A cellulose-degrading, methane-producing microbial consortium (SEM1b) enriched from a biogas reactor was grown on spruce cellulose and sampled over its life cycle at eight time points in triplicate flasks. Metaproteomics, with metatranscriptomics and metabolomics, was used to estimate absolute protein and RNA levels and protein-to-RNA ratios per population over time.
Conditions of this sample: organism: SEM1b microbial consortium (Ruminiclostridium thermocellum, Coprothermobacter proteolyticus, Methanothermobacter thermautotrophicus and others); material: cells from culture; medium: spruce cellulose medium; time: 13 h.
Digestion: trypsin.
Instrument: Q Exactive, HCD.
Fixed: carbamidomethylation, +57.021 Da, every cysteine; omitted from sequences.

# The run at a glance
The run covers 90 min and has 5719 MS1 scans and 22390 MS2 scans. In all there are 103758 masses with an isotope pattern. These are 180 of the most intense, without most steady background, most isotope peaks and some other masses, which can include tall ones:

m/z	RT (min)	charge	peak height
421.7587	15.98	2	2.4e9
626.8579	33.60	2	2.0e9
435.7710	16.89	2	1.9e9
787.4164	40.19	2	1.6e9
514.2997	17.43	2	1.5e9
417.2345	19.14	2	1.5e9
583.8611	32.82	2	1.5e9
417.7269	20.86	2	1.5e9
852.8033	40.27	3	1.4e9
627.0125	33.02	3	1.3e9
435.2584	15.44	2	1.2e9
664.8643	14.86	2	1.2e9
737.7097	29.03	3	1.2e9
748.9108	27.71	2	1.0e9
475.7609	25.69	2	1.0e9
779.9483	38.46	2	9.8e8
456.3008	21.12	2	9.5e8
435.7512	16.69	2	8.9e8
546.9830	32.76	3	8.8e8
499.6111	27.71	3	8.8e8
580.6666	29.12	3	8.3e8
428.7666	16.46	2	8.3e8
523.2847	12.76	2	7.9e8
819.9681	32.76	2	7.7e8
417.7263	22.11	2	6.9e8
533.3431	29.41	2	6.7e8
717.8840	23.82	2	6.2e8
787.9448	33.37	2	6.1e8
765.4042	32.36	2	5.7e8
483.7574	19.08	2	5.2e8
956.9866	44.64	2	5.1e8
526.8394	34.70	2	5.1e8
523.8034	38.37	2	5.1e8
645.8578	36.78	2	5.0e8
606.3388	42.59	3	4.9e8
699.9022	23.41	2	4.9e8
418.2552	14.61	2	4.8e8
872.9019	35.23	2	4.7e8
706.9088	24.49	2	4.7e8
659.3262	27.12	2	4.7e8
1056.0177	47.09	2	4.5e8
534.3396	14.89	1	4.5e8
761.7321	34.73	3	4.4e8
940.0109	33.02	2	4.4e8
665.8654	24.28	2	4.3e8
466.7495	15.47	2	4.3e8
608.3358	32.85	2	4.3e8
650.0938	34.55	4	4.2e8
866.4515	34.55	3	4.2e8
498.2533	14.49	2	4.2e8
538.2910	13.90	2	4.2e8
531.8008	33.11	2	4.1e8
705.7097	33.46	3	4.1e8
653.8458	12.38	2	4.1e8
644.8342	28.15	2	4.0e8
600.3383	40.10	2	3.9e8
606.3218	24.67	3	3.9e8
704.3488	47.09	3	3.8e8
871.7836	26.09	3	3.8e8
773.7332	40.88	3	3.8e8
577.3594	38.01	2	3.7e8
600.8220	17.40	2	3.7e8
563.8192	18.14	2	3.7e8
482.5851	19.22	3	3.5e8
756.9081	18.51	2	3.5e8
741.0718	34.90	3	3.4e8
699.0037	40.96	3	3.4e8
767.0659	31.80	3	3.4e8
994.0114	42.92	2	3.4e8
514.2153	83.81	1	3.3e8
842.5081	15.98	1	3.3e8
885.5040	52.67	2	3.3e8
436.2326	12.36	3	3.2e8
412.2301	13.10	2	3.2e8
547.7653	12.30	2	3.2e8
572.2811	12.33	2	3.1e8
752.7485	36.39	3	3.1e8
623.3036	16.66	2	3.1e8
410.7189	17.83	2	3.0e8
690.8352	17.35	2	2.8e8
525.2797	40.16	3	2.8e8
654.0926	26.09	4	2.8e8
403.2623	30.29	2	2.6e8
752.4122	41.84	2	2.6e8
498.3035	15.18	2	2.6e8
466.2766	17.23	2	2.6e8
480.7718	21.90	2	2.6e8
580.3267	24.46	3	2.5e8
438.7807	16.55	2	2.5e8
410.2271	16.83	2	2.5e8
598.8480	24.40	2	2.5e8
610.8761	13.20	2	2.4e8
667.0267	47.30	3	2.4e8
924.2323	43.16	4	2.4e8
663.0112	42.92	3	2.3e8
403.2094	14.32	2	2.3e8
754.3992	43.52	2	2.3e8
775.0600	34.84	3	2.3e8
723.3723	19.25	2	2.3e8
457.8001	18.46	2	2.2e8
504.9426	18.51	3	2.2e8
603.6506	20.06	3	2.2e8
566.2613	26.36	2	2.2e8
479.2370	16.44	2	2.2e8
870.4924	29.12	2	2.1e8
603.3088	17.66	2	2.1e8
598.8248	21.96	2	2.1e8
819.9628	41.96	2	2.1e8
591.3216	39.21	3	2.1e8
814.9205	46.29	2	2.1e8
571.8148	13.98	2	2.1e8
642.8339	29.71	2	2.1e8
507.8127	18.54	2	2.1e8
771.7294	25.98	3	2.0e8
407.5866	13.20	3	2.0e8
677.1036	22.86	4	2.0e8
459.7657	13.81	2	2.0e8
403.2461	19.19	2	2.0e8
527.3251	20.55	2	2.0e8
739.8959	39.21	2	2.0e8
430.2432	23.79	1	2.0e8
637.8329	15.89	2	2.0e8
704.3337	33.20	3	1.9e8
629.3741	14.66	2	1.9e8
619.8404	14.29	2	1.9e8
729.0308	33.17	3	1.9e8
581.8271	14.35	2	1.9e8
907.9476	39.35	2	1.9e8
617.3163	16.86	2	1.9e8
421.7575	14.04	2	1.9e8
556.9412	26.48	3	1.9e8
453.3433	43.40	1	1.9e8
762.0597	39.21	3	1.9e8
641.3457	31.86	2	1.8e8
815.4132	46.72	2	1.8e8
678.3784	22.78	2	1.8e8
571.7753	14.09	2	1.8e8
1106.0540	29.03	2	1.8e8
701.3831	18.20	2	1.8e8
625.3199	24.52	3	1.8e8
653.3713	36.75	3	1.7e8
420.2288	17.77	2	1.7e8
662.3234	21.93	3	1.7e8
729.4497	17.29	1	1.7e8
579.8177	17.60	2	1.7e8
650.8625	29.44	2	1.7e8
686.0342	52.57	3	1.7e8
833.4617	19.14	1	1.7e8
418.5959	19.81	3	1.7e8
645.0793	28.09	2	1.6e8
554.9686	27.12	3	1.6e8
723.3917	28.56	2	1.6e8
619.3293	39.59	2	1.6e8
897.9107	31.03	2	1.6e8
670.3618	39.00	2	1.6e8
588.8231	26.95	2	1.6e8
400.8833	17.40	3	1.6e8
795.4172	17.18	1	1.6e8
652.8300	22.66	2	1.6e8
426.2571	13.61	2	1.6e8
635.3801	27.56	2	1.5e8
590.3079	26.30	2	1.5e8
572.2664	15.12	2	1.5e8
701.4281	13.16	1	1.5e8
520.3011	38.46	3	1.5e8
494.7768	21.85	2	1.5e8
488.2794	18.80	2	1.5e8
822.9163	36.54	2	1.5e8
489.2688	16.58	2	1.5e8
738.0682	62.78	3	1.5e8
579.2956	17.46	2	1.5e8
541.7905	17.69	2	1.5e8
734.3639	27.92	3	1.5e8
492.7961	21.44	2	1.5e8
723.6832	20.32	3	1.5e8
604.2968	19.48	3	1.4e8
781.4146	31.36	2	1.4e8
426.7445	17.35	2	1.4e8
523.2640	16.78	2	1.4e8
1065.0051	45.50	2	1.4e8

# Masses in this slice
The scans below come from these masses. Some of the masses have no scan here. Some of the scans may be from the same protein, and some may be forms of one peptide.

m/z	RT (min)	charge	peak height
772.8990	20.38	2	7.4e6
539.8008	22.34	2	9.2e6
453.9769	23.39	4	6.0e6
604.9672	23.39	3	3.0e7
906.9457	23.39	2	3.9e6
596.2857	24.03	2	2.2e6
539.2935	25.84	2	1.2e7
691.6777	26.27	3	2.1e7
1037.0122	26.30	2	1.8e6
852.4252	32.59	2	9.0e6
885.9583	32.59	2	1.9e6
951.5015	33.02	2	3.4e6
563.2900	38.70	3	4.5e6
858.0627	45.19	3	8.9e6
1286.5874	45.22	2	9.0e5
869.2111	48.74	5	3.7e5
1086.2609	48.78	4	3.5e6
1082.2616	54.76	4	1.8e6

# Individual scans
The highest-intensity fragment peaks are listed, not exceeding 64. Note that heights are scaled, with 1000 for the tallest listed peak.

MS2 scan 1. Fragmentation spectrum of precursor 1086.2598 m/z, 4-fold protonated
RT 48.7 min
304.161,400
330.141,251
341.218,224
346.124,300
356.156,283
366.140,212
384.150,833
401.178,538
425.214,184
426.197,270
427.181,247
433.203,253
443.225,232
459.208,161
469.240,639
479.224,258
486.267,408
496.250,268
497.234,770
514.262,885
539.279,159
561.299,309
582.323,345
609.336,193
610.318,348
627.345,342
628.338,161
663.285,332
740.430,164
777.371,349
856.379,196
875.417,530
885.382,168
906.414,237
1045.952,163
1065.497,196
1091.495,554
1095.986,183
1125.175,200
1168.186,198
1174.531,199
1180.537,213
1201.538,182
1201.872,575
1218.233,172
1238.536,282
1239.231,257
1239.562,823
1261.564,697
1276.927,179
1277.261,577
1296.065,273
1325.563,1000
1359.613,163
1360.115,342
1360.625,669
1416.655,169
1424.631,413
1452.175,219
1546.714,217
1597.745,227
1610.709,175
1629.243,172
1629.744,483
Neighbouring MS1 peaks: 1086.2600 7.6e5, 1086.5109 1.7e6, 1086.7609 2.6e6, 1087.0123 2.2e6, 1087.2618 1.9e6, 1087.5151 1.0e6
Best match: ASGANILLTEDPEEAIKDADVVYTDTWVSM(+15.99)GQESEKEER
Match confidence: 90%
Source protein: Ornithine carbamoyltransferase (Cthe_1869, A3DGL1, Acetivibrio thermocellus)
Marked peaks:
304.161,400 y2
330.141,251 SGAN internal
341.218,224 NIL internal
346.124,300 TED internal
356.156,283 ?
366.140,212 ?
384.150,833 b5-NH3
401.178,538 b5
425.214,184 ?
426.197,270 ?
427.181,247 PEEA internal
433.203,253 y3
443.225,232 ?
459.208,161 LTED internal
469.240,639 ?
479.224,258 ?
486.267,408 a6
496.250,268 b6-H2O
497.234,770 b6-NH3
514.262,885 b6
539.279,159 ?
561.299,309 y4
582.323,345 ?
609.336,193 b7-H2O
610.318,348 b7-NH3
627.345,342 b7
628.338,161 ?
663.285,332 y11^2
740.430,164 b8
777.371,349 y6
856.379,196 y14^2
875.417,530 ?
885.382,168 ?
906.414,237 y7
1045.952,163 y17^2
1065.497,196 ?
1091.495,554 y9
1095.986,183 ?
1125.175,200 ?
1168.186,198 ?
1174.531,199 y10-CH4SO
1180.537,213 ?
1201.538,182 y31^3
1201.872,575 y31^3 13C
1218.233,172 ?
1238.536,282 y10
1239.231,257 y32^3
1239.562,823 y32^3 13C
1261.564,697 y11-CH4SO
1276.927,179 y33^3
1277.261,577 y33^3 13C
1296.065,273 ?
1325.563,1000 y11
1359.613,163 y23^2
1360.115,342 y23^2 13C
1360.625,669 y12-CH4SO
1416.655,169 ?
1424.631,413 y12
1452.175,219 ?
1546.714,217 y13-CH4SO
1597.745,227 ?
1610.709,175 y13
1629.243,172 y28^2
1629.744,483 y28^2 13C

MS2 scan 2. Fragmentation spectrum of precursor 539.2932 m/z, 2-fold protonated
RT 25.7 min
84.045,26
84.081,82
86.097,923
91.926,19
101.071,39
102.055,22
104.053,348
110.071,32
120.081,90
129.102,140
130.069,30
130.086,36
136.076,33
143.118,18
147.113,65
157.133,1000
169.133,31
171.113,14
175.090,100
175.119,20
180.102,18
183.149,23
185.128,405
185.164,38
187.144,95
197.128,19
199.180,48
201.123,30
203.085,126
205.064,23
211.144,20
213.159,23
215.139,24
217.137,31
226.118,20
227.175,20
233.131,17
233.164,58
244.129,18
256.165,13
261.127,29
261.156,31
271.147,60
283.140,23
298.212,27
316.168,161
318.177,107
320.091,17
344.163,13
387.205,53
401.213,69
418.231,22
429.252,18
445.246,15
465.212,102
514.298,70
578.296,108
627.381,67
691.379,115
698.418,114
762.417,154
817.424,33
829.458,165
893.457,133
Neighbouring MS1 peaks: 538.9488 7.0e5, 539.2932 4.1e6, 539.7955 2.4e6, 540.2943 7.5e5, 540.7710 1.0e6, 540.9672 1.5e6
Best match: AIMALLM(+15.99)GNK
Match confidence: 99%
Source protein: Ornithine carbamoyltransferase (Cthe_1869, A3DGL1, Acetivibrio thermocellus)
Marked peaks:
84.045,26 ?
84.081,82 immonium K-NH3
86.097,923 immonium L/I
91.926,19 ?
101.071,39 ?
102.055,22 ?
104.053,348 immonium M
110.071,32 ?
120.081,90 ?
129.102,140 y1-H2O
130.069,30 ?
130.086,36 y1-NH3
136.076,33 ?
143.118,18 ?
147.113,65 y1
157.133,1000 a2
169.133,31 ?
171.113,14 ?
175.090,100 MA-CO internal
175.119,20 ?
180.102,18 ?
183.149,23 ?
185.128,405 b2
185.164,38 ?
187.144,95 ?
197.128,19 ?
199.180,48 LL-CO internal
201.123,30 ?
203.085,126 MA internal
205.064,23 M(+15.99)G internal
211.144,20 ?
213.159,23 ?
215.139,24 ?
217.137,31 ?
226.118,20 ?
227.175,20 LL internal
233.131,17 LM(+15.99)-CO internal
233.164,58 ?
244.129,18 y2-NH3
256.165,13 ?
261.127,29 LM(+15.99) internal
261.156,31 y2
271.147,60 ?
283.140,23 ?
298.212,27 ALL internal
316.168,161 b3
318.177,107 y3
320.091,17 ?
344.163,13 ?
387.205,53 b4
401.213,69 y4-CH4SO
418.231,22 ?
429.252,18 IMAL internal
445.246,15 ALLM(+15.99) internal
465.212,102 y4
514.298,70 y5-CH4SO
578.296,108 y5
627.381,67 y6-CH4SO
691.379,115 y6
698.418,114 y7-CH4SO
762.417,154 y7
817.424,33 b8
829.458,165 y8-CH4SO
893.457,133 y8

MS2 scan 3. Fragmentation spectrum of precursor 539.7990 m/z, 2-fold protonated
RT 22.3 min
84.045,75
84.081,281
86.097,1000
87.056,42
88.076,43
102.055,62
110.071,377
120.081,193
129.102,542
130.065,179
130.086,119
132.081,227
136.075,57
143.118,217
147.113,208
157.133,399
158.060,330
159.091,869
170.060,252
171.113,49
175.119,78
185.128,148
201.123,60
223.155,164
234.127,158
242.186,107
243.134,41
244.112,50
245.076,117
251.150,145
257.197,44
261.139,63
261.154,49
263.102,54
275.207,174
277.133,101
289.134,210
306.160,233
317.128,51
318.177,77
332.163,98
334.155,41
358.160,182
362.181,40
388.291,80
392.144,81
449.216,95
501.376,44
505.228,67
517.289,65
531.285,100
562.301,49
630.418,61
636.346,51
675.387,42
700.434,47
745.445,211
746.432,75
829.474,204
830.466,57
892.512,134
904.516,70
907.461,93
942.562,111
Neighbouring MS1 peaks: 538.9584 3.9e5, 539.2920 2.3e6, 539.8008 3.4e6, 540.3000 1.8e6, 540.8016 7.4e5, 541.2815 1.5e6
Best match: AIM(+15.99)ALLMGNK at M+1
Match confidence: 95%
Source protein: Ornithine carbamoyltransferase (Cthe_1869, A3DGL1, Acetivibrio thermocellus)
Marked peaks:
84.045,75 ?
84.081,281 immonium K-NH3
86.097,1000 immonium L/I
87.056,42 immonium N
88.076,43 ?
102.055,62 ?
110.071,377 ?
120.081,193 ?
129.102,542 y1-H2O
130.065,179 ?
130.086,119 y1-NH3
132.081,227 ?
136.075,57 ?
143.118,217 ?
147.113,208 y1
157.133,399 a2
158.060,330 ?
159.091,869 ?
170.060,252 ?
171.113,49 ?
175.119,78 ?
185.128,148 b2
201.123,60 ?
223.155,164 ?
234.127,158 ?
242.186,107 ?
243.134,41 ?
244.112,50 ?
245.076,117 ?
251.150,145 ?
257.197,44 ?
261.139,63 ?
261.154,49 y2
263.102,54 ?
275.207,174 ?
277.133,101 ?
289.134,210 ?
306.160,233 ?
317.128,51 ?
318.177,77 y3
332.163,98 b3
334.155,41 ?
358.160,182 ?
362.181,40 ?
388.291,80 ?
392.144,81 ?
449.216,95 y4
501.376,44 ?
505.228,67 ?
517.289,65 ?
531.285,100 ?
562.301,49 y5
630.418,61 ?
636.346,51 ?
675.387,42 y6
700.434,47 ?
745.445,211 ?
746.432,75 ?
829.474,204 ?
830.466,57 ?
892.512,134 ?
904.516,70 ?
907.461,93 ?
942.562,111 ?

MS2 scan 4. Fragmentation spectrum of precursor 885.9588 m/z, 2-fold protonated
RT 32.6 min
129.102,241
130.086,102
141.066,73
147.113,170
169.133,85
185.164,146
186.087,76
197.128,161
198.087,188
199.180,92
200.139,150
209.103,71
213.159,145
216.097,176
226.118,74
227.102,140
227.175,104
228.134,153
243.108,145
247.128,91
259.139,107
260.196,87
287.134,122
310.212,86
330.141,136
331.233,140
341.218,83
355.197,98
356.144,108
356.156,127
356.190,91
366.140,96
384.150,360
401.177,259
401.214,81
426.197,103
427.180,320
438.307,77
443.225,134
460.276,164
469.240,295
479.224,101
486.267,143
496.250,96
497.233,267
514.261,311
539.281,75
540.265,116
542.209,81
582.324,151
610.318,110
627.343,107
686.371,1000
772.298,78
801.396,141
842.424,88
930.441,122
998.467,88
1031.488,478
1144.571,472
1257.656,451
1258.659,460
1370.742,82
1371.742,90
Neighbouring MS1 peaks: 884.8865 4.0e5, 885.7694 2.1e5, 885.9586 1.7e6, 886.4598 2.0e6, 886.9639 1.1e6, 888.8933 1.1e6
Against scan 1, this peptide measures about 2571.11 Da lighter. Recurring here: scan 1's b5, b6 and b7.
Best match: ASGANILLTEDPEEAIK
Match confidence: 99%
Source protein: Ornithine carbamoyltransferase (Cthe_1869, A3DGL1, Acetivibrio thermocellus)
Marked peaks:
129.102,241 y1-H2O
130.086,102 y1-NH3
141.066,73 b2-H2O
147.113,170 y1
169.133,85 ?
185.164,146 ?
186.087,76 AN internal
197.128,161 ?
198.087,188 b3-H2O
199.180,92 IL-CO internal
200.139,150 NI-CO internal
209.103,71 ?
213.159,145 ?
216.097,176 b3
226.118,74 ?
227.102,140 PE internal
227.175,104 IL internal
228.134,153 NI internal
243.108,145 GAN internal
247.128,91 ?
259.139,107 a4
260.196,87 y2
287.134,122 b4
310.212,86 ?
330.141,136 SGAN internal
331.233,140 y3
341.218,83 NIL internal
355.197,98 ?
356.144,108 PEE internal
356.156,127 ?
356.190,91 GANI internal
366.140,96 ?
384.150,360 b5-NH3
401.177,259 b5
401.214,81 ?
426.197,103 ?
427.180,320 PEEA internal
438.307,77 ?
443.225,134 ?
460.276,164 y4
469.240,295 ?
479.224,101 ?
486.267,143 a6
496.250,96 b6-H2O
497.233,267 b6-NH3
514.261,311 b6
539.281,75 ?
540.265,116 PEEAI internal
542.209,81 ?
582.324,151 ?
610.318,110 b7-NH3
627.343,107 b7
686.371,1000 y6
772.298,78 ?
801.396,141 y7
842.424,88 ?
930.441,122 y8
998.467,88 ?
1031.488,478 y9
1144.571,472 y10
1257.656,451 y11
1258.659,460 y11 13C
1370.742,82 y12
1371.742,90 y12 13C

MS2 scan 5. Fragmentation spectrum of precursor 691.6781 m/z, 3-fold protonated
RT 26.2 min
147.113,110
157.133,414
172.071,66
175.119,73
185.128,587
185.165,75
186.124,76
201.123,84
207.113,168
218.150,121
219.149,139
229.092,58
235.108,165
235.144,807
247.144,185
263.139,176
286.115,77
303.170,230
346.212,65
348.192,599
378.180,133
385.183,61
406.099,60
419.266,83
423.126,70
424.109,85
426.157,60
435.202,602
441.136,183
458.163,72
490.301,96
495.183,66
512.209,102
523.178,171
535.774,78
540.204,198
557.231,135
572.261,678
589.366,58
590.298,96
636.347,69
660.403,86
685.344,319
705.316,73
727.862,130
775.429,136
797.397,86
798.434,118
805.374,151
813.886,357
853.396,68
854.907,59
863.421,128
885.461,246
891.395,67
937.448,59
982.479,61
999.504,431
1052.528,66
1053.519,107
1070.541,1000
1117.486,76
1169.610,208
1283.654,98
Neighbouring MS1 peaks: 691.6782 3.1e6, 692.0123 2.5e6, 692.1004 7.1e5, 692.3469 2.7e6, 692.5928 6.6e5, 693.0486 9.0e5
Best match: LAYVGDGNNVANSLLHGCAK
Match confidence: 99%
Source protein: Ornithine carbamoyltransferase (Cthe_1869, A3DGL1, Acetivibrio thermocellus)
Marked peaks:
147.113,110 y1
157.133,414 a2
172.071,66 GN internal
175.119,73 ?
185.128,587 b2
185.165,75 ?
186.124,76 ?
201.123,84 y2-NH3
207.113,168 AY-CO internal
218.150,121 y2
219.149,139 ?
229.092,58 NN internal
235.108,165 AY internal
235.144,807 YV-CO internal
247.144,185 ?
263.139,176 YV internal
286.115,77 GNN internal
303.170,230 ?
346.212,65 ?
348.192,599 b3
378.180,133 y3
385.183,61 GNNV internal
406.099,60 ?
419.266,83 ?
423.126,70 ?
424.109,85 ?
426.157,60 HGCA internal
435.202,602 y4
441.136,183 ?
458.163,72 ?
490.301,96 ?
495.183,66 ?
512.209,102 ?
523.178,171 ?
535.774,78 y10^2
540.204,198 ?
557.231,135 ?
572.261,678 y5
589.366,58 ?
590.298,96 ?
636.347,69 ?
660.403,86 ?
685.344,319 y6
705.316,73 ?
727.862,130 y14^2
775.429,136 ?
797.397,86 ?
798.434,118 y7
805.374,151 y16-NH3^2
813.886,357 y16^2
853.396,68 ?
854.907,59 y17-NH3^2
863.421,128 y17^2
885.461,246 y8
891.395,67 ?
937.448,59 ?
982.479,61 y9-NH3
999.504,431 y9
1052.528,66 y10-H2O
1053.519,107 y10-NH3
1070.541,1000 y10
1117.486,76 ?
1169.610,208 y11
1283.654,98 y12

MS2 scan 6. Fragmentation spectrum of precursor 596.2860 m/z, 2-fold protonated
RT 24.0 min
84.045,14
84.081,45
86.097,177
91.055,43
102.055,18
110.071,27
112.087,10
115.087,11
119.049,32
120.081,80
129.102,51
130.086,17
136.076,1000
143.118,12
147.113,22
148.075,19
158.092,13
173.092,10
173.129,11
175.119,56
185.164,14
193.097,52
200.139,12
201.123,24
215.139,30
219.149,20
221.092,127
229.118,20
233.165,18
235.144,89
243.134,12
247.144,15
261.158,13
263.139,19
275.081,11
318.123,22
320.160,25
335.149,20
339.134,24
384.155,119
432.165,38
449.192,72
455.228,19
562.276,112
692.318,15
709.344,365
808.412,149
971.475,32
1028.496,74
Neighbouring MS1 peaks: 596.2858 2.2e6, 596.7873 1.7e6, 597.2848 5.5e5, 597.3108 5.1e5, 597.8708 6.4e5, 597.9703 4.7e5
Best match: YGYVFINCR
Match confidence: 99%
Source protein: Pectinesterase (pemA, L7VN00, Thermoclostridium stercorarium)
Marked peaks:
84.045,14 ?
84.081,45 ?
86.097,177 immonium L/I
91.055,43 ?
102.055,18 ?
110.071,27 ?
112.087,10 immonium R-NH3
115.087,11 ?
119.049,32 ?
120.081,80 immonium F
129.102,51 ?
130.086,17 ?
136.076,1000 immonium Y
143.118,12 ?
147.113,22 ?
148.075,19 ?
158.092,13 y1-NH3
173.092,10 ?
173.129,11 ?
175.119,56 y1
185.164,14 ?
193.097,52 a2
200.139,12 ?
201.123,24 ?
215.139,30 ?
219.149,20 VF-CO internal
221.092,127 b2
229.118,20 ?
233.165,18 FI-CO internal
235.144,89 YV-CO internal
243.134,12 ?
247.144,15 VF internal
261.158,13 FI internal
263.139,19 YV internal
275.081,11 NC internal
318.123,22 y2-NH3
320.160,25 GYV internal
335.149,20 y2
339.134,24 ?
384.155,119 b3
432.165,38 y3-NH3
449.192,72 y3
455.228,19 ?
562.276,112 y4
692.318,15 y5-NH3
709.344,365 y5
808.412,149 y6
971.475,32 y7
1028.496,74 y8

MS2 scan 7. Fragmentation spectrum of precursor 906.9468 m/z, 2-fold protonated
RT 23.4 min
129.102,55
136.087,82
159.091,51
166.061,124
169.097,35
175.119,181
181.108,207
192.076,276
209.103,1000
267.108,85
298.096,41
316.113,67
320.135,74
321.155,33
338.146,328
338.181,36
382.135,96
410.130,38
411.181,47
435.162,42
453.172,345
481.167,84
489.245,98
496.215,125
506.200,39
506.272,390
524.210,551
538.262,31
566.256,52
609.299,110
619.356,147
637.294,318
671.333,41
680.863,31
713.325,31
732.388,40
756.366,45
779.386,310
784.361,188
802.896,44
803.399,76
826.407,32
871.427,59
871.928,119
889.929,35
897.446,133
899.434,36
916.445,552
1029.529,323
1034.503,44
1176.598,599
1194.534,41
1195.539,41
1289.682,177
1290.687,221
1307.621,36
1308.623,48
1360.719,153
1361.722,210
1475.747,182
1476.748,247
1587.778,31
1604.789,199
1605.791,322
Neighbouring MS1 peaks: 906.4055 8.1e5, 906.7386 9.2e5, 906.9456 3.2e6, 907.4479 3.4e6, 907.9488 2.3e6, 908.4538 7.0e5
Best match: AHEDAIFLHCLPAYR
Match confidence: 99%
Source protein: Ornithine carbamoyltransferase (Cthe_1869, A3DGL1, Acetivibrio thermocellus)
Marked peaks:
129.102,55 ?
136.087,82 ?
159.091,51 ?
166.061,124 ?
169.097,35 PA internal
175.119,181 y1
181.108,207 a2
192.076,276 ?
209.103,1000 b2
267.108,85 HE internal
298.096,41 HC internal
316.113,67 EDA internal
320.135,74 b3-H2O
321.155,33 y2-NH3
338.146,328 b3
338.181,36 y2
382.135,96 HED internal
410.130,38 ?
411.181,47 LHC internal
435.162,42 b4-H2O
453.172,345 b4
481.167,84 ?
489.245,98 y4-NH3
496.215,125 a5
506.200,39 b5-H2O
506.272,390 y4
524.210,551 b5
538.262,31 ?
566.256,52 ?
609.299,110 a6
619.356,147 y5
637.294,318 b6
671.333,41 ?
680.863,31 y11^2
713.325,31 ?
732.388,40 ?
756.366,45 a7
779.386,310 y6
784.361,188 b7
802.896,44 y13^2
803.399,76 y13^2 13C
826.407,32 ?
871.427,59 y14^2
871.928,119 y14^2 13C
889.929,35 ?
897.446,133 b8
899.434,36 ?
916.445,552 y7
1029.529,323 y8
1034.503,44 b9
1176.598,599 y9
1194.534,41 b10
1195.539,41 b10 13C
1289.682,177 y10
1290.687,221 y10 13C
1307.621,36 b11
1308.623,48 b11 13C
1360.719,153 y11
1361.722,210 y11 13C
1475.747,182 y12
1476.748,247 y12 13C
1587.778,31 ?
1604.789,199 y13
1605.791,322 y13 13C

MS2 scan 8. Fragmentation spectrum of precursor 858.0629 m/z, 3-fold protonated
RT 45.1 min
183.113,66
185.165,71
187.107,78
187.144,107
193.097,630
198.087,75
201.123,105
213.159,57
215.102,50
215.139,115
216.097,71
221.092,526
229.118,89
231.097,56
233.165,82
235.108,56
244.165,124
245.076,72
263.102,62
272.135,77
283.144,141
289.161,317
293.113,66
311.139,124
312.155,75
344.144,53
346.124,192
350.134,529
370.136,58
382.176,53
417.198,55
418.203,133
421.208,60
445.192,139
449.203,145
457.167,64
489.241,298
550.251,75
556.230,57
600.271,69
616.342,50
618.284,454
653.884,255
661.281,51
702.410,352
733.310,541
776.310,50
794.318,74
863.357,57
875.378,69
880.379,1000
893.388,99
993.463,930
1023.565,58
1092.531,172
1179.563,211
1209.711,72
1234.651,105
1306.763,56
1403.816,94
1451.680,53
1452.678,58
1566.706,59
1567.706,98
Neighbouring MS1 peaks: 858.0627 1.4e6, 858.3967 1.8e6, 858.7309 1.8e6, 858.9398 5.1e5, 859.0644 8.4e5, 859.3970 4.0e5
Best match: GYEVTEDVIDGSQSVIFDEAENR
Match confidence: 99%
Source protein: Ornithine carbamoyltransferase (Cthe_1869, A3DGL1, Acetivibrio thermocellus)
Marked peaks:
183.113,66 VT-H2O internal
185.165,71 VI-CO internal
187.107,78 SV internal
187.144,107 ?
193.097,630 a2
198.087,75 SQ-H2O internal
201.123,105 VT internal
213.159,57 VI internal
215.102,50 DV internal
215.139,115 ?
216.097,71 SQ internal
221.092,526 b2
229.118,89 EV internal
231.097,56 TE internal
233.165,82 ?
235.108,56 FD-CO internal
244.165,124 ?
245.076,72 ED internal
263.102,62 FD internal
272.135,77 y2-NH3
283.144,141 ?
289.161,317 y2
293.113,66 YE internal
311.139,124 ?
312.155,75 ?
344.144,53 EDV internal
346.124,192 TED internal
350.134,529 b3
370.136,58 ?
382.176,53 ?
417.198,55 ?
418.203,133 y3
421.208,60 a4
445.192,139 VTED internal
449.203,145 b4
457.167,64 ?
489.241,298 y4
550.251,75 b5
556.230,57 ?
600.271,69 y5-H2O
616.342,50 ?
618.284,454 y5
653.884,255 ?
661.281,51 b6-H2O
702.410,352 ?
733.310,541 y6
776.310,50 b7-H2O
794.318,74 b7
863.357,57 y7-NH3
875.378,69 b8-H2O
880.379,1000 y7
893.388,99 b8
993.463,930 y8
1023.565,58 ?
1092.531,172 y9
1179.563,211 y10
1209.711,72 ?
1234.651,105 ?
1306.763,56 ?
1403.816,94 ?
1451.680,53 y13
1452.678,58 y13 13C
1566.706,59 y14
1567.706,98 y14 13C

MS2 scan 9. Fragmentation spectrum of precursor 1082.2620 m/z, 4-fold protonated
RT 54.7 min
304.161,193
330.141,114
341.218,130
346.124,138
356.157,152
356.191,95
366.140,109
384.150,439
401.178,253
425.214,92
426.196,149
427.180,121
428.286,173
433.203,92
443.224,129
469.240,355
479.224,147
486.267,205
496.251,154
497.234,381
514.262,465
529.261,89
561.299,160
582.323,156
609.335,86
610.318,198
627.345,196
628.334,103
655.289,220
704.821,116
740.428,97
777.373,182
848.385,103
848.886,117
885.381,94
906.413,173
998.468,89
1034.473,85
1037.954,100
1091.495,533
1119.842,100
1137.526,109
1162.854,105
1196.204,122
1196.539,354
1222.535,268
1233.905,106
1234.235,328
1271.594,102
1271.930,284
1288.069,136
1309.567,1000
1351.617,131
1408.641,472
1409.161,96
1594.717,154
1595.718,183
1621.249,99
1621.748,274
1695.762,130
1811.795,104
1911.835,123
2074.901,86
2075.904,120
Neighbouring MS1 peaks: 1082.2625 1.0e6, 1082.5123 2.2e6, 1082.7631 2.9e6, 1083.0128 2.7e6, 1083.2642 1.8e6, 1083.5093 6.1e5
Against scan 1, this peptide measures about 15.99 Da lighter. Shared peaks include scan 1's b7, b8, y2, y3, y4, y6, y7 and y9. Shifted by that mass, divided by the ion's charge: that scan's y10 to 1222.535, y11 to 1309.567, y11^2 to 655.289, y12 to 1408.641, y13 to 1594.717.
Best match: ASGANILLTEDPEEAIKDADVVYTDTWVSMGQESEKEER
Match confidence: 99%
Source protein: Ornithine carbamoyltransferase (Cthe_1869, A3DGL1, Acetivibrio thermocellus)
Marked peaks:
304.161,193 y2
330.141,114 SGAN internal
341.218,130 NIL internal
346.124,138 TED internal
356.157,152 ?
356.191,95 GANI internal
366.140,109 ?
384.150,439 b5-NH3
401.178,253 b5
425.214,92 ?
426.196,149 ?
427.180,121 PEEA internal
428.286,173 ?
433.203,92 y3
443.224,129 ?
469.240,355 ?
479.224,147 ?
486.267,205 a6
496.251,154 b6-H2O
497.234,381 b6-NH3
514.262,465 b6
529.261,89 ?
561.299,160 y4
582.323,156 ?
609.335,86 b7-H2O
610.318,198 b7-NH3
627.345,196 b7
628.334,103 ?
655.289,220 y11^2
704.821,116 y12^2
740.428,97 b8
777.373,182 y6
848.385,103 y14^2
848.886,117 y14^2 13C
885.381,94 ?
906.413,173 y7
998.468,89 ?
1034.473,85 y8
1037.954,100 y17^2
1091.495,533 y9
1119.842,100 ?
1137.526,109 ?
1162.854,105 ?
1196.204,122 y31^3
1196.539,354 y31^3 13C
1222.535,268 y10
1233.905,106 y32^3
1234.235,328 y32^3 13C
1271.594,102 y33^3
1271.930,284 y33^3 13C
1288.069,136 ?
1309.567,1000 y11
1351.617,131 y23^2
1408.641,472 y12
1409.161,96 ?
1594.717,154 y13
1595.718,183 y13 13C
1621.249,99 y28^2
1621.748,274 y28^2 13C
1695.762,130 y14
1811.795,104 ?
1911.835,123 y16
2074.901,86 y17
2075.904,120 y17 13C

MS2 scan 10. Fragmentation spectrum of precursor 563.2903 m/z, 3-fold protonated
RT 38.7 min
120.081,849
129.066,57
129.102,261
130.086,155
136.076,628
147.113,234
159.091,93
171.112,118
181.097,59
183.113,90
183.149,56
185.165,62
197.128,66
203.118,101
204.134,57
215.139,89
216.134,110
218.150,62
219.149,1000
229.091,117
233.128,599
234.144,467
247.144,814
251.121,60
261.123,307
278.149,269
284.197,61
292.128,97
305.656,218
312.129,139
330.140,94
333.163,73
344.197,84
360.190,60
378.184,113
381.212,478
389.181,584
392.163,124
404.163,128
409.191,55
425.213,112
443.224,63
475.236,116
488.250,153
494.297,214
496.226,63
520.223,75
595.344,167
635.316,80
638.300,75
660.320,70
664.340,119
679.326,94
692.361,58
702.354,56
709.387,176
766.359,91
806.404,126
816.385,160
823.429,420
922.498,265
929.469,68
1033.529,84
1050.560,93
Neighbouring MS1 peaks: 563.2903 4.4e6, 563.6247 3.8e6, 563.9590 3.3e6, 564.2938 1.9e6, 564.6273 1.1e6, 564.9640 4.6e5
Best match: VFMPYQVNNTLFSK
Match confidence: 99%
Source protein: Ornithine carbamoyltransferase (Cthe_1869, A3DGL1, Acetivibrio thermocellus)
Marked peaks:
120.081,849 immonium F
129.066,57 ?
129.102,261 y1-H2O
130.086,155 y1-NH3
136.076,628 immonium Y
147.113,234 y1
159.091,93 ?
171.112,118 ?
181.097,59 ?
183.113,90 ?
183.149,56 ?
185.165,62 ?
197.128,66 TL-H2O internal
203.118,101 ?
204.134,57 ?
215.139,89 TL internal
216.134,110 y2-H2O
218.150,62 ?
219.149,1000 a2
229.091,117 NN internal
233.128,599 PY-CO internal
234.144,467 y2
247.144,814 b2
251.121,60 ?
261.123,307 PY internal
278.149,269 ?
284.197,61 ?
292.128,97 YQ internal
305.656,218 ?
312.129,139 NNT-H2O internal
330.140,94 NNT internal
333.163,73 ?
344.197,84 ?
360.190,60 ?
378.184,113 b3
381.212,478 y3
389.181,584 PYQ internal
392.163,124 MPY internal
404.163,128 ?
409.191,55 ?
425.213,112 ?
443.224,63 NNTL internal
475.236,116 b4
488.250,153 PYQV internal
494.297,214 y4
496.226,63 ?
520.223,75 MPYQ internal
595.344,167 y5
635.316,80 ?
638.300,75 b5
660.320,70 ?
664.340,119 ?
679.326,94 ?
692.361,58 y6-NH3
702.354,56 ?
709.387,176 y6
766.359,91 b6
806.404,126 y7-NH3
816.385,160 ?
823.429,420 y7
922.498,265 y8
929.469,68 ?
1033.529,84 y9-NH3
1050.560,93 y9

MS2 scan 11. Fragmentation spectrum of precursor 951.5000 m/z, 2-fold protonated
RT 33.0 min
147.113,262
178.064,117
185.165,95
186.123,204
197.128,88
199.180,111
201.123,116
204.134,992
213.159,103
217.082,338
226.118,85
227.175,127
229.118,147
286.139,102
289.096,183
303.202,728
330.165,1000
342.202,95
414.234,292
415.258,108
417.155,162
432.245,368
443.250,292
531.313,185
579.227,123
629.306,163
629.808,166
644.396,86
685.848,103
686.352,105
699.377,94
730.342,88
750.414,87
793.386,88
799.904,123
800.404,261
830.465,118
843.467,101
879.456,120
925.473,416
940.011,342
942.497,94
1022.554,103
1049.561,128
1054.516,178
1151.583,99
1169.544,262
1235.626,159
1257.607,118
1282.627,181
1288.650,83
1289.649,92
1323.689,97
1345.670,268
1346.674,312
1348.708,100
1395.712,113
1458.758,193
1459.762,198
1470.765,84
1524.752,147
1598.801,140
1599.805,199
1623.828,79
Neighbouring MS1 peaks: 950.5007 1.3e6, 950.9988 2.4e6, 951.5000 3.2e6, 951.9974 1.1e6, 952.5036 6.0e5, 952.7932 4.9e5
Best match: unknown
A peptide near this m/z would explain some peaks: CQQLNVDMNKVEIIDEPELENAPR [z=3] - 289.096 b2, 417.155 b3, 699.377 y6, 925.473 y8, 1054.516 y9, 1169.544 y10, 1282.627 y11, 1395.712 y12, 1524.752 y13, 1623.828 y14

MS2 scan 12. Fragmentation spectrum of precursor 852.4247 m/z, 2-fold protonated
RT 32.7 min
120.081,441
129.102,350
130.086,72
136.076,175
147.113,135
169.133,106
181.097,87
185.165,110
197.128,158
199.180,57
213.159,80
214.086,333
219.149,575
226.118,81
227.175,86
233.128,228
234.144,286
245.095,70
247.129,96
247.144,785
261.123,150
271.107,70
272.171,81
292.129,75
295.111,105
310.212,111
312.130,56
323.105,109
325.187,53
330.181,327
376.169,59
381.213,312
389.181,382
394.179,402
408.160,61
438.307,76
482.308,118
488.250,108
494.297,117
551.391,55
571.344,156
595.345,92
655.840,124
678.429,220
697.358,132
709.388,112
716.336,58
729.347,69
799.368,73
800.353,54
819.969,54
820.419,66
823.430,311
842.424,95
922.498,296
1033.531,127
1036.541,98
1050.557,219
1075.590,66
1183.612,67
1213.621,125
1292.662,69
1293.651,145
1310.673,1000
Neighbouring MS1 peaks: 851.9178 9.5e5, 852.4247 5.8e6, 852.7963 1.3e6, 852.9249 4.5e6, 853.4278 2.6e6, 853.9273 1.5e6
Against scan 10, this peptide measures about 15.99 Da heavier. The peaks in common include that scan's y2, y3, y4, y5, y6, y7, y8 and y9. Moved by the same mass: scan 10's b3 to 394.179.
Best match: VFM(+15.99)PYQVNNTLFSK
Match confidence: 99%
Source protein: Ornithine carbamoyltransferase (Cthe_1869, A3DGL1, Acetivibrio thermocellus)
Marked peaks:
120.081,441 immonium F
129.102,350 y1-H2O
130.086,72 y1-NH3
136.076,175 immonium Y
147.113,135 y1
169.133,106 ?
181.097,87 ?
185.165,110 ?
197.128,158 ?
199.180,57 ?
213.159,80 ?
214.086,333 ?
219.149,575 a2
226.118,81 ?
227.175,86 ?
233.128,228 PY-CO internal
234.144,286 y2
245.095,70 M(+15.99)P internal
247.129,96 ?
247.144,785 b2
261.123,150 PY internal
271.107,70 ?
272.171,81 ?
292.129,75 YQ internal
295.111,105 FM(+15.99) internal
310.212,111 ?
312.130,56 ?
323.105,109 ?
325.187,53 ?
330.181,327 b3-CH4SO
376.169,59 b3-H2O
381.213,312 y3
389.181,382 PYQ internal
394.179,402 b3
408.160,61 M(+15.99)PY internal
438.307,76 ?
482.308,118 ?
488.250,108 PYQV internal
494.297,117 y4
551.391,55 ?
571.344,156 ?
595.345,92 y5
655.840,124 y11^2
678.429,220 ?
697.358,132 ?
709.388,112 y6
716.336,58 PYQVNN internal
729.347,69 ?
799.368,73 ?
800.353,54 ?
819.969,54 ?
820.419,66 ?
823.430,311 y7
842.424,95 ?
922.498,296 y8
1033.531,127 y9-NH3
1036.541,98 ?
1050.557,219 y9
1075.590,66 ?
1183.612,67 ?
1213.621,125 y10
1292.662,69 y11-H2O
1293.651,145 y11-NH3
1310.673,1000 y11

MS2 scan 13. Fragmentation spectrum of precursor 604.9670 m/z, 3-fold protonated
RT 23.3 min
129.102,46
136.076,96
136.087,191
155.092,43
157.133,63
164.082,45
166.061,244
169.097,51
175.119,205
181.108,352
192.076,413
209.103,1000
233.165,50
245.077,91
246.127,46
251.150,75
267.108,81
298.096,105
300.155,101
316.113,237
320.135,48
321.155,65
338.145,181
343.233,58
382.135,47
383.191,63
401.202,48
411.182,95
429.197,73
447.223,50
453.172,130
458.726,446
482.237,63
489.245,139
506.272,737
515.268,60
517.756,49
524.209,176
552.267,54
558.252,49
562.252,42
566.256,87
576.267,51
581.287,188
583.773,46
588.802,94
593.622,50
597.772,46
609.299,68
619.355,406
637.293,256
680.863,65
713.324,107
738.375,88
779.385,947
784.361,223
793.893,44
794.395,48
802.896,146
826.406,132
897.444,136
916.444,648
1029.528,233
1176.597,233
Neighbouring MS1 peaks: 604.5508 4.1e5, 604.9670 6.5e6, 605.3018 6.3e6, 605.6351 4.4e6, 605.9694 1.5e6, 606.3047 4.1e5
Same neutral mass as scan 7, in a different charge state and at about the same time. Recurring here: scan 7's y4, y5, y6, y7, y8, y9, y11^2 and y13^2.
Best match: AHEDAIFLHCLPAYR
Match confidence: 99%
Source protein: Ornithine carbamoyltransferase (Cthe_1869, A3DGL1, Acetivibrio thermocellus)
Marked peaks:
129.102,46 ?
136.076,96 immonium Y
136.087,191 ?
155.092,43 ?
157.133,63 ?
164.082,45 ?
166.061,244 ?
169.097,51 PA internal
175.119,205 y1
181.108,352 a2
192.076,413 ?
209.103,1000 b2
233.165,50 ?
245.077,91 ED internal
246.127,46 ?
251.150,75 LH internal
267.108,81 HE internal
298.096,105 HC internal
300.155,101 DAI internal
316.113,237 EDA internal
320.135,48 b3-H2O
321.155,65 y2-NH3
338.145,181 b3
343.233,58 ?
382.135,47 HED internal
383.191,63 ?
401.202,48 ?
411.182,95 LHC internal
429.197,73 EDAI internal
447.223,50 DAIF internal
453.172,130 b4
458.726,446 y7^2
482.237,63 ?
489.245,139 y4-NH3
506.272,737 y4
515.268,60 y8^2
517.756,49 b9^2
524.209,176 b5
552.267,54 ?
558.252,49 FLHC internal
562.252,42 ?
566.256,87 ?
576.267,51 ?
581.287,188 y14^3
583.773,46 ?
588.802,94 y9^2
593.622,50 ?
597.772,46 b10^2
609.299,68 a6
619.355,406 y5
637.293,256 b6
680.863,65 y11^2
713.324,107 ?
738.375,88 y12^2
779.385,947 y6
784.361,223 b7
793.893,44 y13-H2O^2
794.395,48 y13-H2O^2 13C
802.896,146 y13^2
826.406,132 ?
897.444,136 b8
916.444,648 y7
1029.528,233 y8
1176.597,233 y9

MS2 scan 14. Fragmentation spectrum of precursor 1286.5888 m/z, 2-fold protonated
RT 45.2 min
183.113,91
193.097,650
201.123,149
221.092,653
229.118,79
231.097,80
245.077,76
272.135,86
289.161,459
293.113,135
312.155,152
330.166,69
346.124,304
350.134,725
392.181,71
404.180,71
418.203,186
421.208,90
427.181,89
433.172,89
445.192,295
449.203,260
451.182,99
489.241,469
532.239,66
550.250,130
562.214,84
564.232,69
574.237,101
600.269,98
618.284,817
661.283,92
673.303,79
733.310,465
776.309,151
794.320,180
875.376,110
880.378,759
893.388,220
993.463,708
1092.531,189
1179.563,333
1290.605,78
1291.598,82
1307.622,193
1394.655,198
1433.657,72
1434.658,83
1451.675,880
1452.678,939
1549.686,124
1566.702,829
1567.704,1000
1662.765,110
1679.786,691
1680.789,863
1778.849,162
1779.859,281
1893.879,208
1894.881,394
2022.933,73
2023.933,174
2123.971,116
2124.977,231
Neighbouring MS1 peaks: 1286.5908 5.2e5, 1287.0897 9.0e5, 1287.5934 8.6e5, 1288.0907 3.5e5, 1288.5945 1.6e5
The same neutral mass as scan 8, in a different charge state and at about the same time. The peaks in common include scan 8's y5, y6, y7, y8, y9, y10, y13 and y14.
Best match: GYEVTEDVIDGSQSVIFDEAENR
Match confidence: 99%
Source protein: Ornithine carbamoyltransferase (Cthe_1869, A3DGL1, Acetivibrio thermocellus)
Marked peaks:
183.113,91 VT-H2O internal
193.097,650 a2
201.123,149 VT internal
221.092,653 b2
229.118,79 EV internal
231.097,80 TE internal
245.077,76 ED internal
272.135,86 y2-NH3
289.161,459 y2
293.113,135 YE internal
312.155,152 EVT-H2O internal
330.166,69 EVT internal
346.124,304 TED internal
350.134,725 b3
392.181,71 YEV internal
404.180,71 ?
418.203,186 y3
421.208,90 a4
427.181,89 ?
433.172,89 ?
445.192,295 VTED internal
449.203,260 b4
451.182,99 ?
489.241,469 y4
532.239,66 b5-H2O
550.250,130 b5
562.214,84 ?
564.232,69 ?
574.237,101 ?
600.269,98 y5-H2O
618.284,817 y5
661.283,92 b6-H2O
673.303,79 ?
733.310,465 y6
776.309,151 b7-H2O
794.320,180 b7
875.376,110 b8-H2O
880.378,759 y7
893.388,220 b8
993.463,708 y8
1092.531,189 y9
1179.563,333 y10
1290.605,78 y11-NH3
1291.598,82 y11-NH3 13C
1307.622,193 y11
1394.655,198 y12
1433.657,72 y13-H2O
1434.658,83 y13-NH3
1451.675,880 y13
1452.678,939 y13 13C
1549.686,124 y14-NH3
1566.702,829 y14
1567.704,1000 y14 13C
1662.765,110 y15-NH3
1679.786,691 y15
1680.789,863 y15 13C
1778.849,162 y16
1779.859,281 y16 13C
1893.879,208 y17
1894.881,394 y17 13C
2022.933,73 y18
2023.933,174 y18 13C
2123.971,116 y19
2124.977,231 y19 13C

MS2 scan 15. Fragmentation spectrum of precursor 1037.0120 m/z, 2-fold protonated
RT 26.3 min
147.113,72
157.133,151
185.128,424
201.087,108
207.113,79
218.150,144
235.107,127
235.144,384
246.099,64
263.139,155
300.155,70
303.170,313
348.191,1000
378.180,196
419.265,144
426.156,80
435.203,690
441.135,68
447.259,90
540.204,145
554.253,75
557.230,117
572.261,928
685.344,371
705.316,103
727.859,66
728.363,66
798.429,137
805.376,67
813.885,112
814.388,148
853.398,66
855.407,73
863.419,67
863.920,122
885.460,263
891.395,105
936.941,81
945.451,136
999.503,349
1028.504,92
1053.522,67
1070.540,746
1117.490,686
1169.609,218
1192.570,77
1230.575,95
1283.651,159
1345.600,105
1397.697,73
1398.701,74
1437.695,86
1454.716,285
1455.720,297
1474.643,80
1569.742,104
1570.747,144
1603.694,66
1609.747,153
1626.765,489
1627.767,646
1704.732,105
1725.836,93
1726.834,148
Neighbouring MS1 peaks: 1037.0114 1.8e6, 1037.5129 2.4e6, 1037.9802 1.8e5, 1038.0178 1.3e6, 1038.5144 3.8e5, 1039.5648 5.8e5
The same neutral mass as scan 5, in a different charge state and at about the same time. Shared peaks include that scan's y8, y9, y10, y11, y12, y14^2, y16^2 and y17^2.
Best match: LAYVGDGNNVANSLLHGCAK
Match confidence: 99%
Source protein: Ornithine carbamoyltransferase (Cthe_1869, A3DGL1, Acetivibrio thermocellus)
Marked peaks:
147.113,72 y1
157.133,151 a2
185.128,424 b2
201.087,108 ?
207.113,79 AY-CO internal
218.150,144 y2
235.107,127 AY internal
235.144,384 YV-CO internal
246.099,64 ?
263.139,155 YV internal
300.155,70 ?
303.170,313 ?
348.191,1000 b3
378.180,196 y3
419.265,144 a4
426.156,80 HGCA internal
435.203,690 y4
441.135,68 ?
447.259,90 b4
540.204,145 ?
554.253,75 ?
557.230,117 ?
572.261,928 y5
685.344,371 y6
705.316,103 ?
727.859,66 y14^2
728.363,66 y14^2 13C
798.429,137 y7
805.376,67 y16-NH3^2
813.885,112 y16^2
814.388,148 y16^2 13C
853.398,66 ?
855.407,73 ?
863.419,67 y17^2
863.920,122 y17^2 13C
885.460,263 y8
891.395,105 ?
936.941,81 ?
945.451,136 ?
999.503,349 y9
1028.504,92 prec-NH3^2
1053.522,67 y10-NH3
1070.540,746 y10
1117.490,686 ?
1169.609,218 y11
1192.570,77 ?
1230.575,95 ?
1283.651,159 y12
1345.600,105 ?
1397.697,73 y13
1398.701,74 y13 13C
1437.695,86 y14-NH3
1454.716,285 y14
1455.720,297 y14 13C
1474.643,80 ?
1569.742,104 y15
1570.747,144 y15 13C
1603.694,66 ?
1609.747,153 y16-NH3
1626.765,489 y16
1627.767,646 y16 13C
1704.732,105 ?
1725.836,93 y17
1726.834,148 y17 13C

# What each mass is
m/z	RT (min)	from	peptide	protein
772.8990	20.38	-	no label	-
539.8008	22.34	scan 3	AIM(+15.99)ALLMGNK at M+1	Ornithine carbamoyltransferase (A3DGL1)
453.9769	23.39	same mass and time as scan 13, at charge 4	AHEDAIFLHCLPAYR	Ornithine carbamoyltransferase (A3DGL1)
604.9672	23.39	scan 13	AHEDAIFLHCLPAYR	Ornithine carbamoyltransferase (A3DGL1)
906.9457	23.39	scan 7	AHEDAIFLHCLPAYR	Ornithine carbamoyltransferase (A3DGL1)
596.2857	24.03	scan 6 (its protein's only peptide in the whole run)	YGYVFINCR	pemA (rests on one peptide)
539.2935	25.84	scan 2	AIMALLM(+15.99)GNK	Ornithine carbamoyltransferase (A3DGL1)
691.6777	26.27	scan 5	LAYVGDGNNVANSLLHGCAK	Ornithine carbamoyltransferase (A3DGL1)
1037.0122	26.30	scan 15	LAYVGDGNNVANSLLHGCAK	Ornithine carbamoyltransferase (A3DGL1)
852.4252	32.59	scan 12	VFM(+15.99)PYQVNNTLFSK	Ornithine carbamoyltransferase (A3DGL1)
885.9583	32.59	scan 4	ASGANILLTEDPEEAIK	Ornithine carbamoyltransferase (A3DGL1)
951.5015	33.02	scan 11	no label	-
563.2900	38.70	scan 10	VFMPYQVNNTLFSK	Ornithine carbamoyltransferase (A3DGL1)
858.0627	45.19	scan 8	GYEVTEDVIDGSQSVIFDEAENR	Ornithine carbamoyltransferase (A3DGL1)
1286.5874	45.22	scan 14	GYEVTEDVIDGSQSVIFDEAENR	Ornithine carbamoyltransferase (A3DGL1)
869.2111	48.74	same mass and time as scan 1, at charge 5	ASGANILLTEDPEEAIKDADVVYTDTWVSM(+15.99)GQESEKEER	Ornithine carbamoyltransferase (A3DGL1)
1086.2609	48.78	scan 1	ASGANILLTEDPEEAIKDADVVYTDTWVSM(+15.99)GQESEKEER	Ornithine carbamoyltransferase (A3DGL1)
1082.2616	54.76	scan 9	ASGANILLTEDPEEAIKDADVVYTDTWVSMGQESEKEER	Ornithine carbamoyltransferase (A3DGL1)

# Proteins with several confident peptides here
- Scans 1, 2, 3, 4, 5, 7, 8, 9, 10, 12, 13, 14 and 15: 7 peptides of Ornithine carbamoyltransferase (Cthe_1869, A3DGL1, Acetivibrio thermocellus). These scans cover residues 152-171, 200-238, 241-292 and 298-307 of its 307 residues.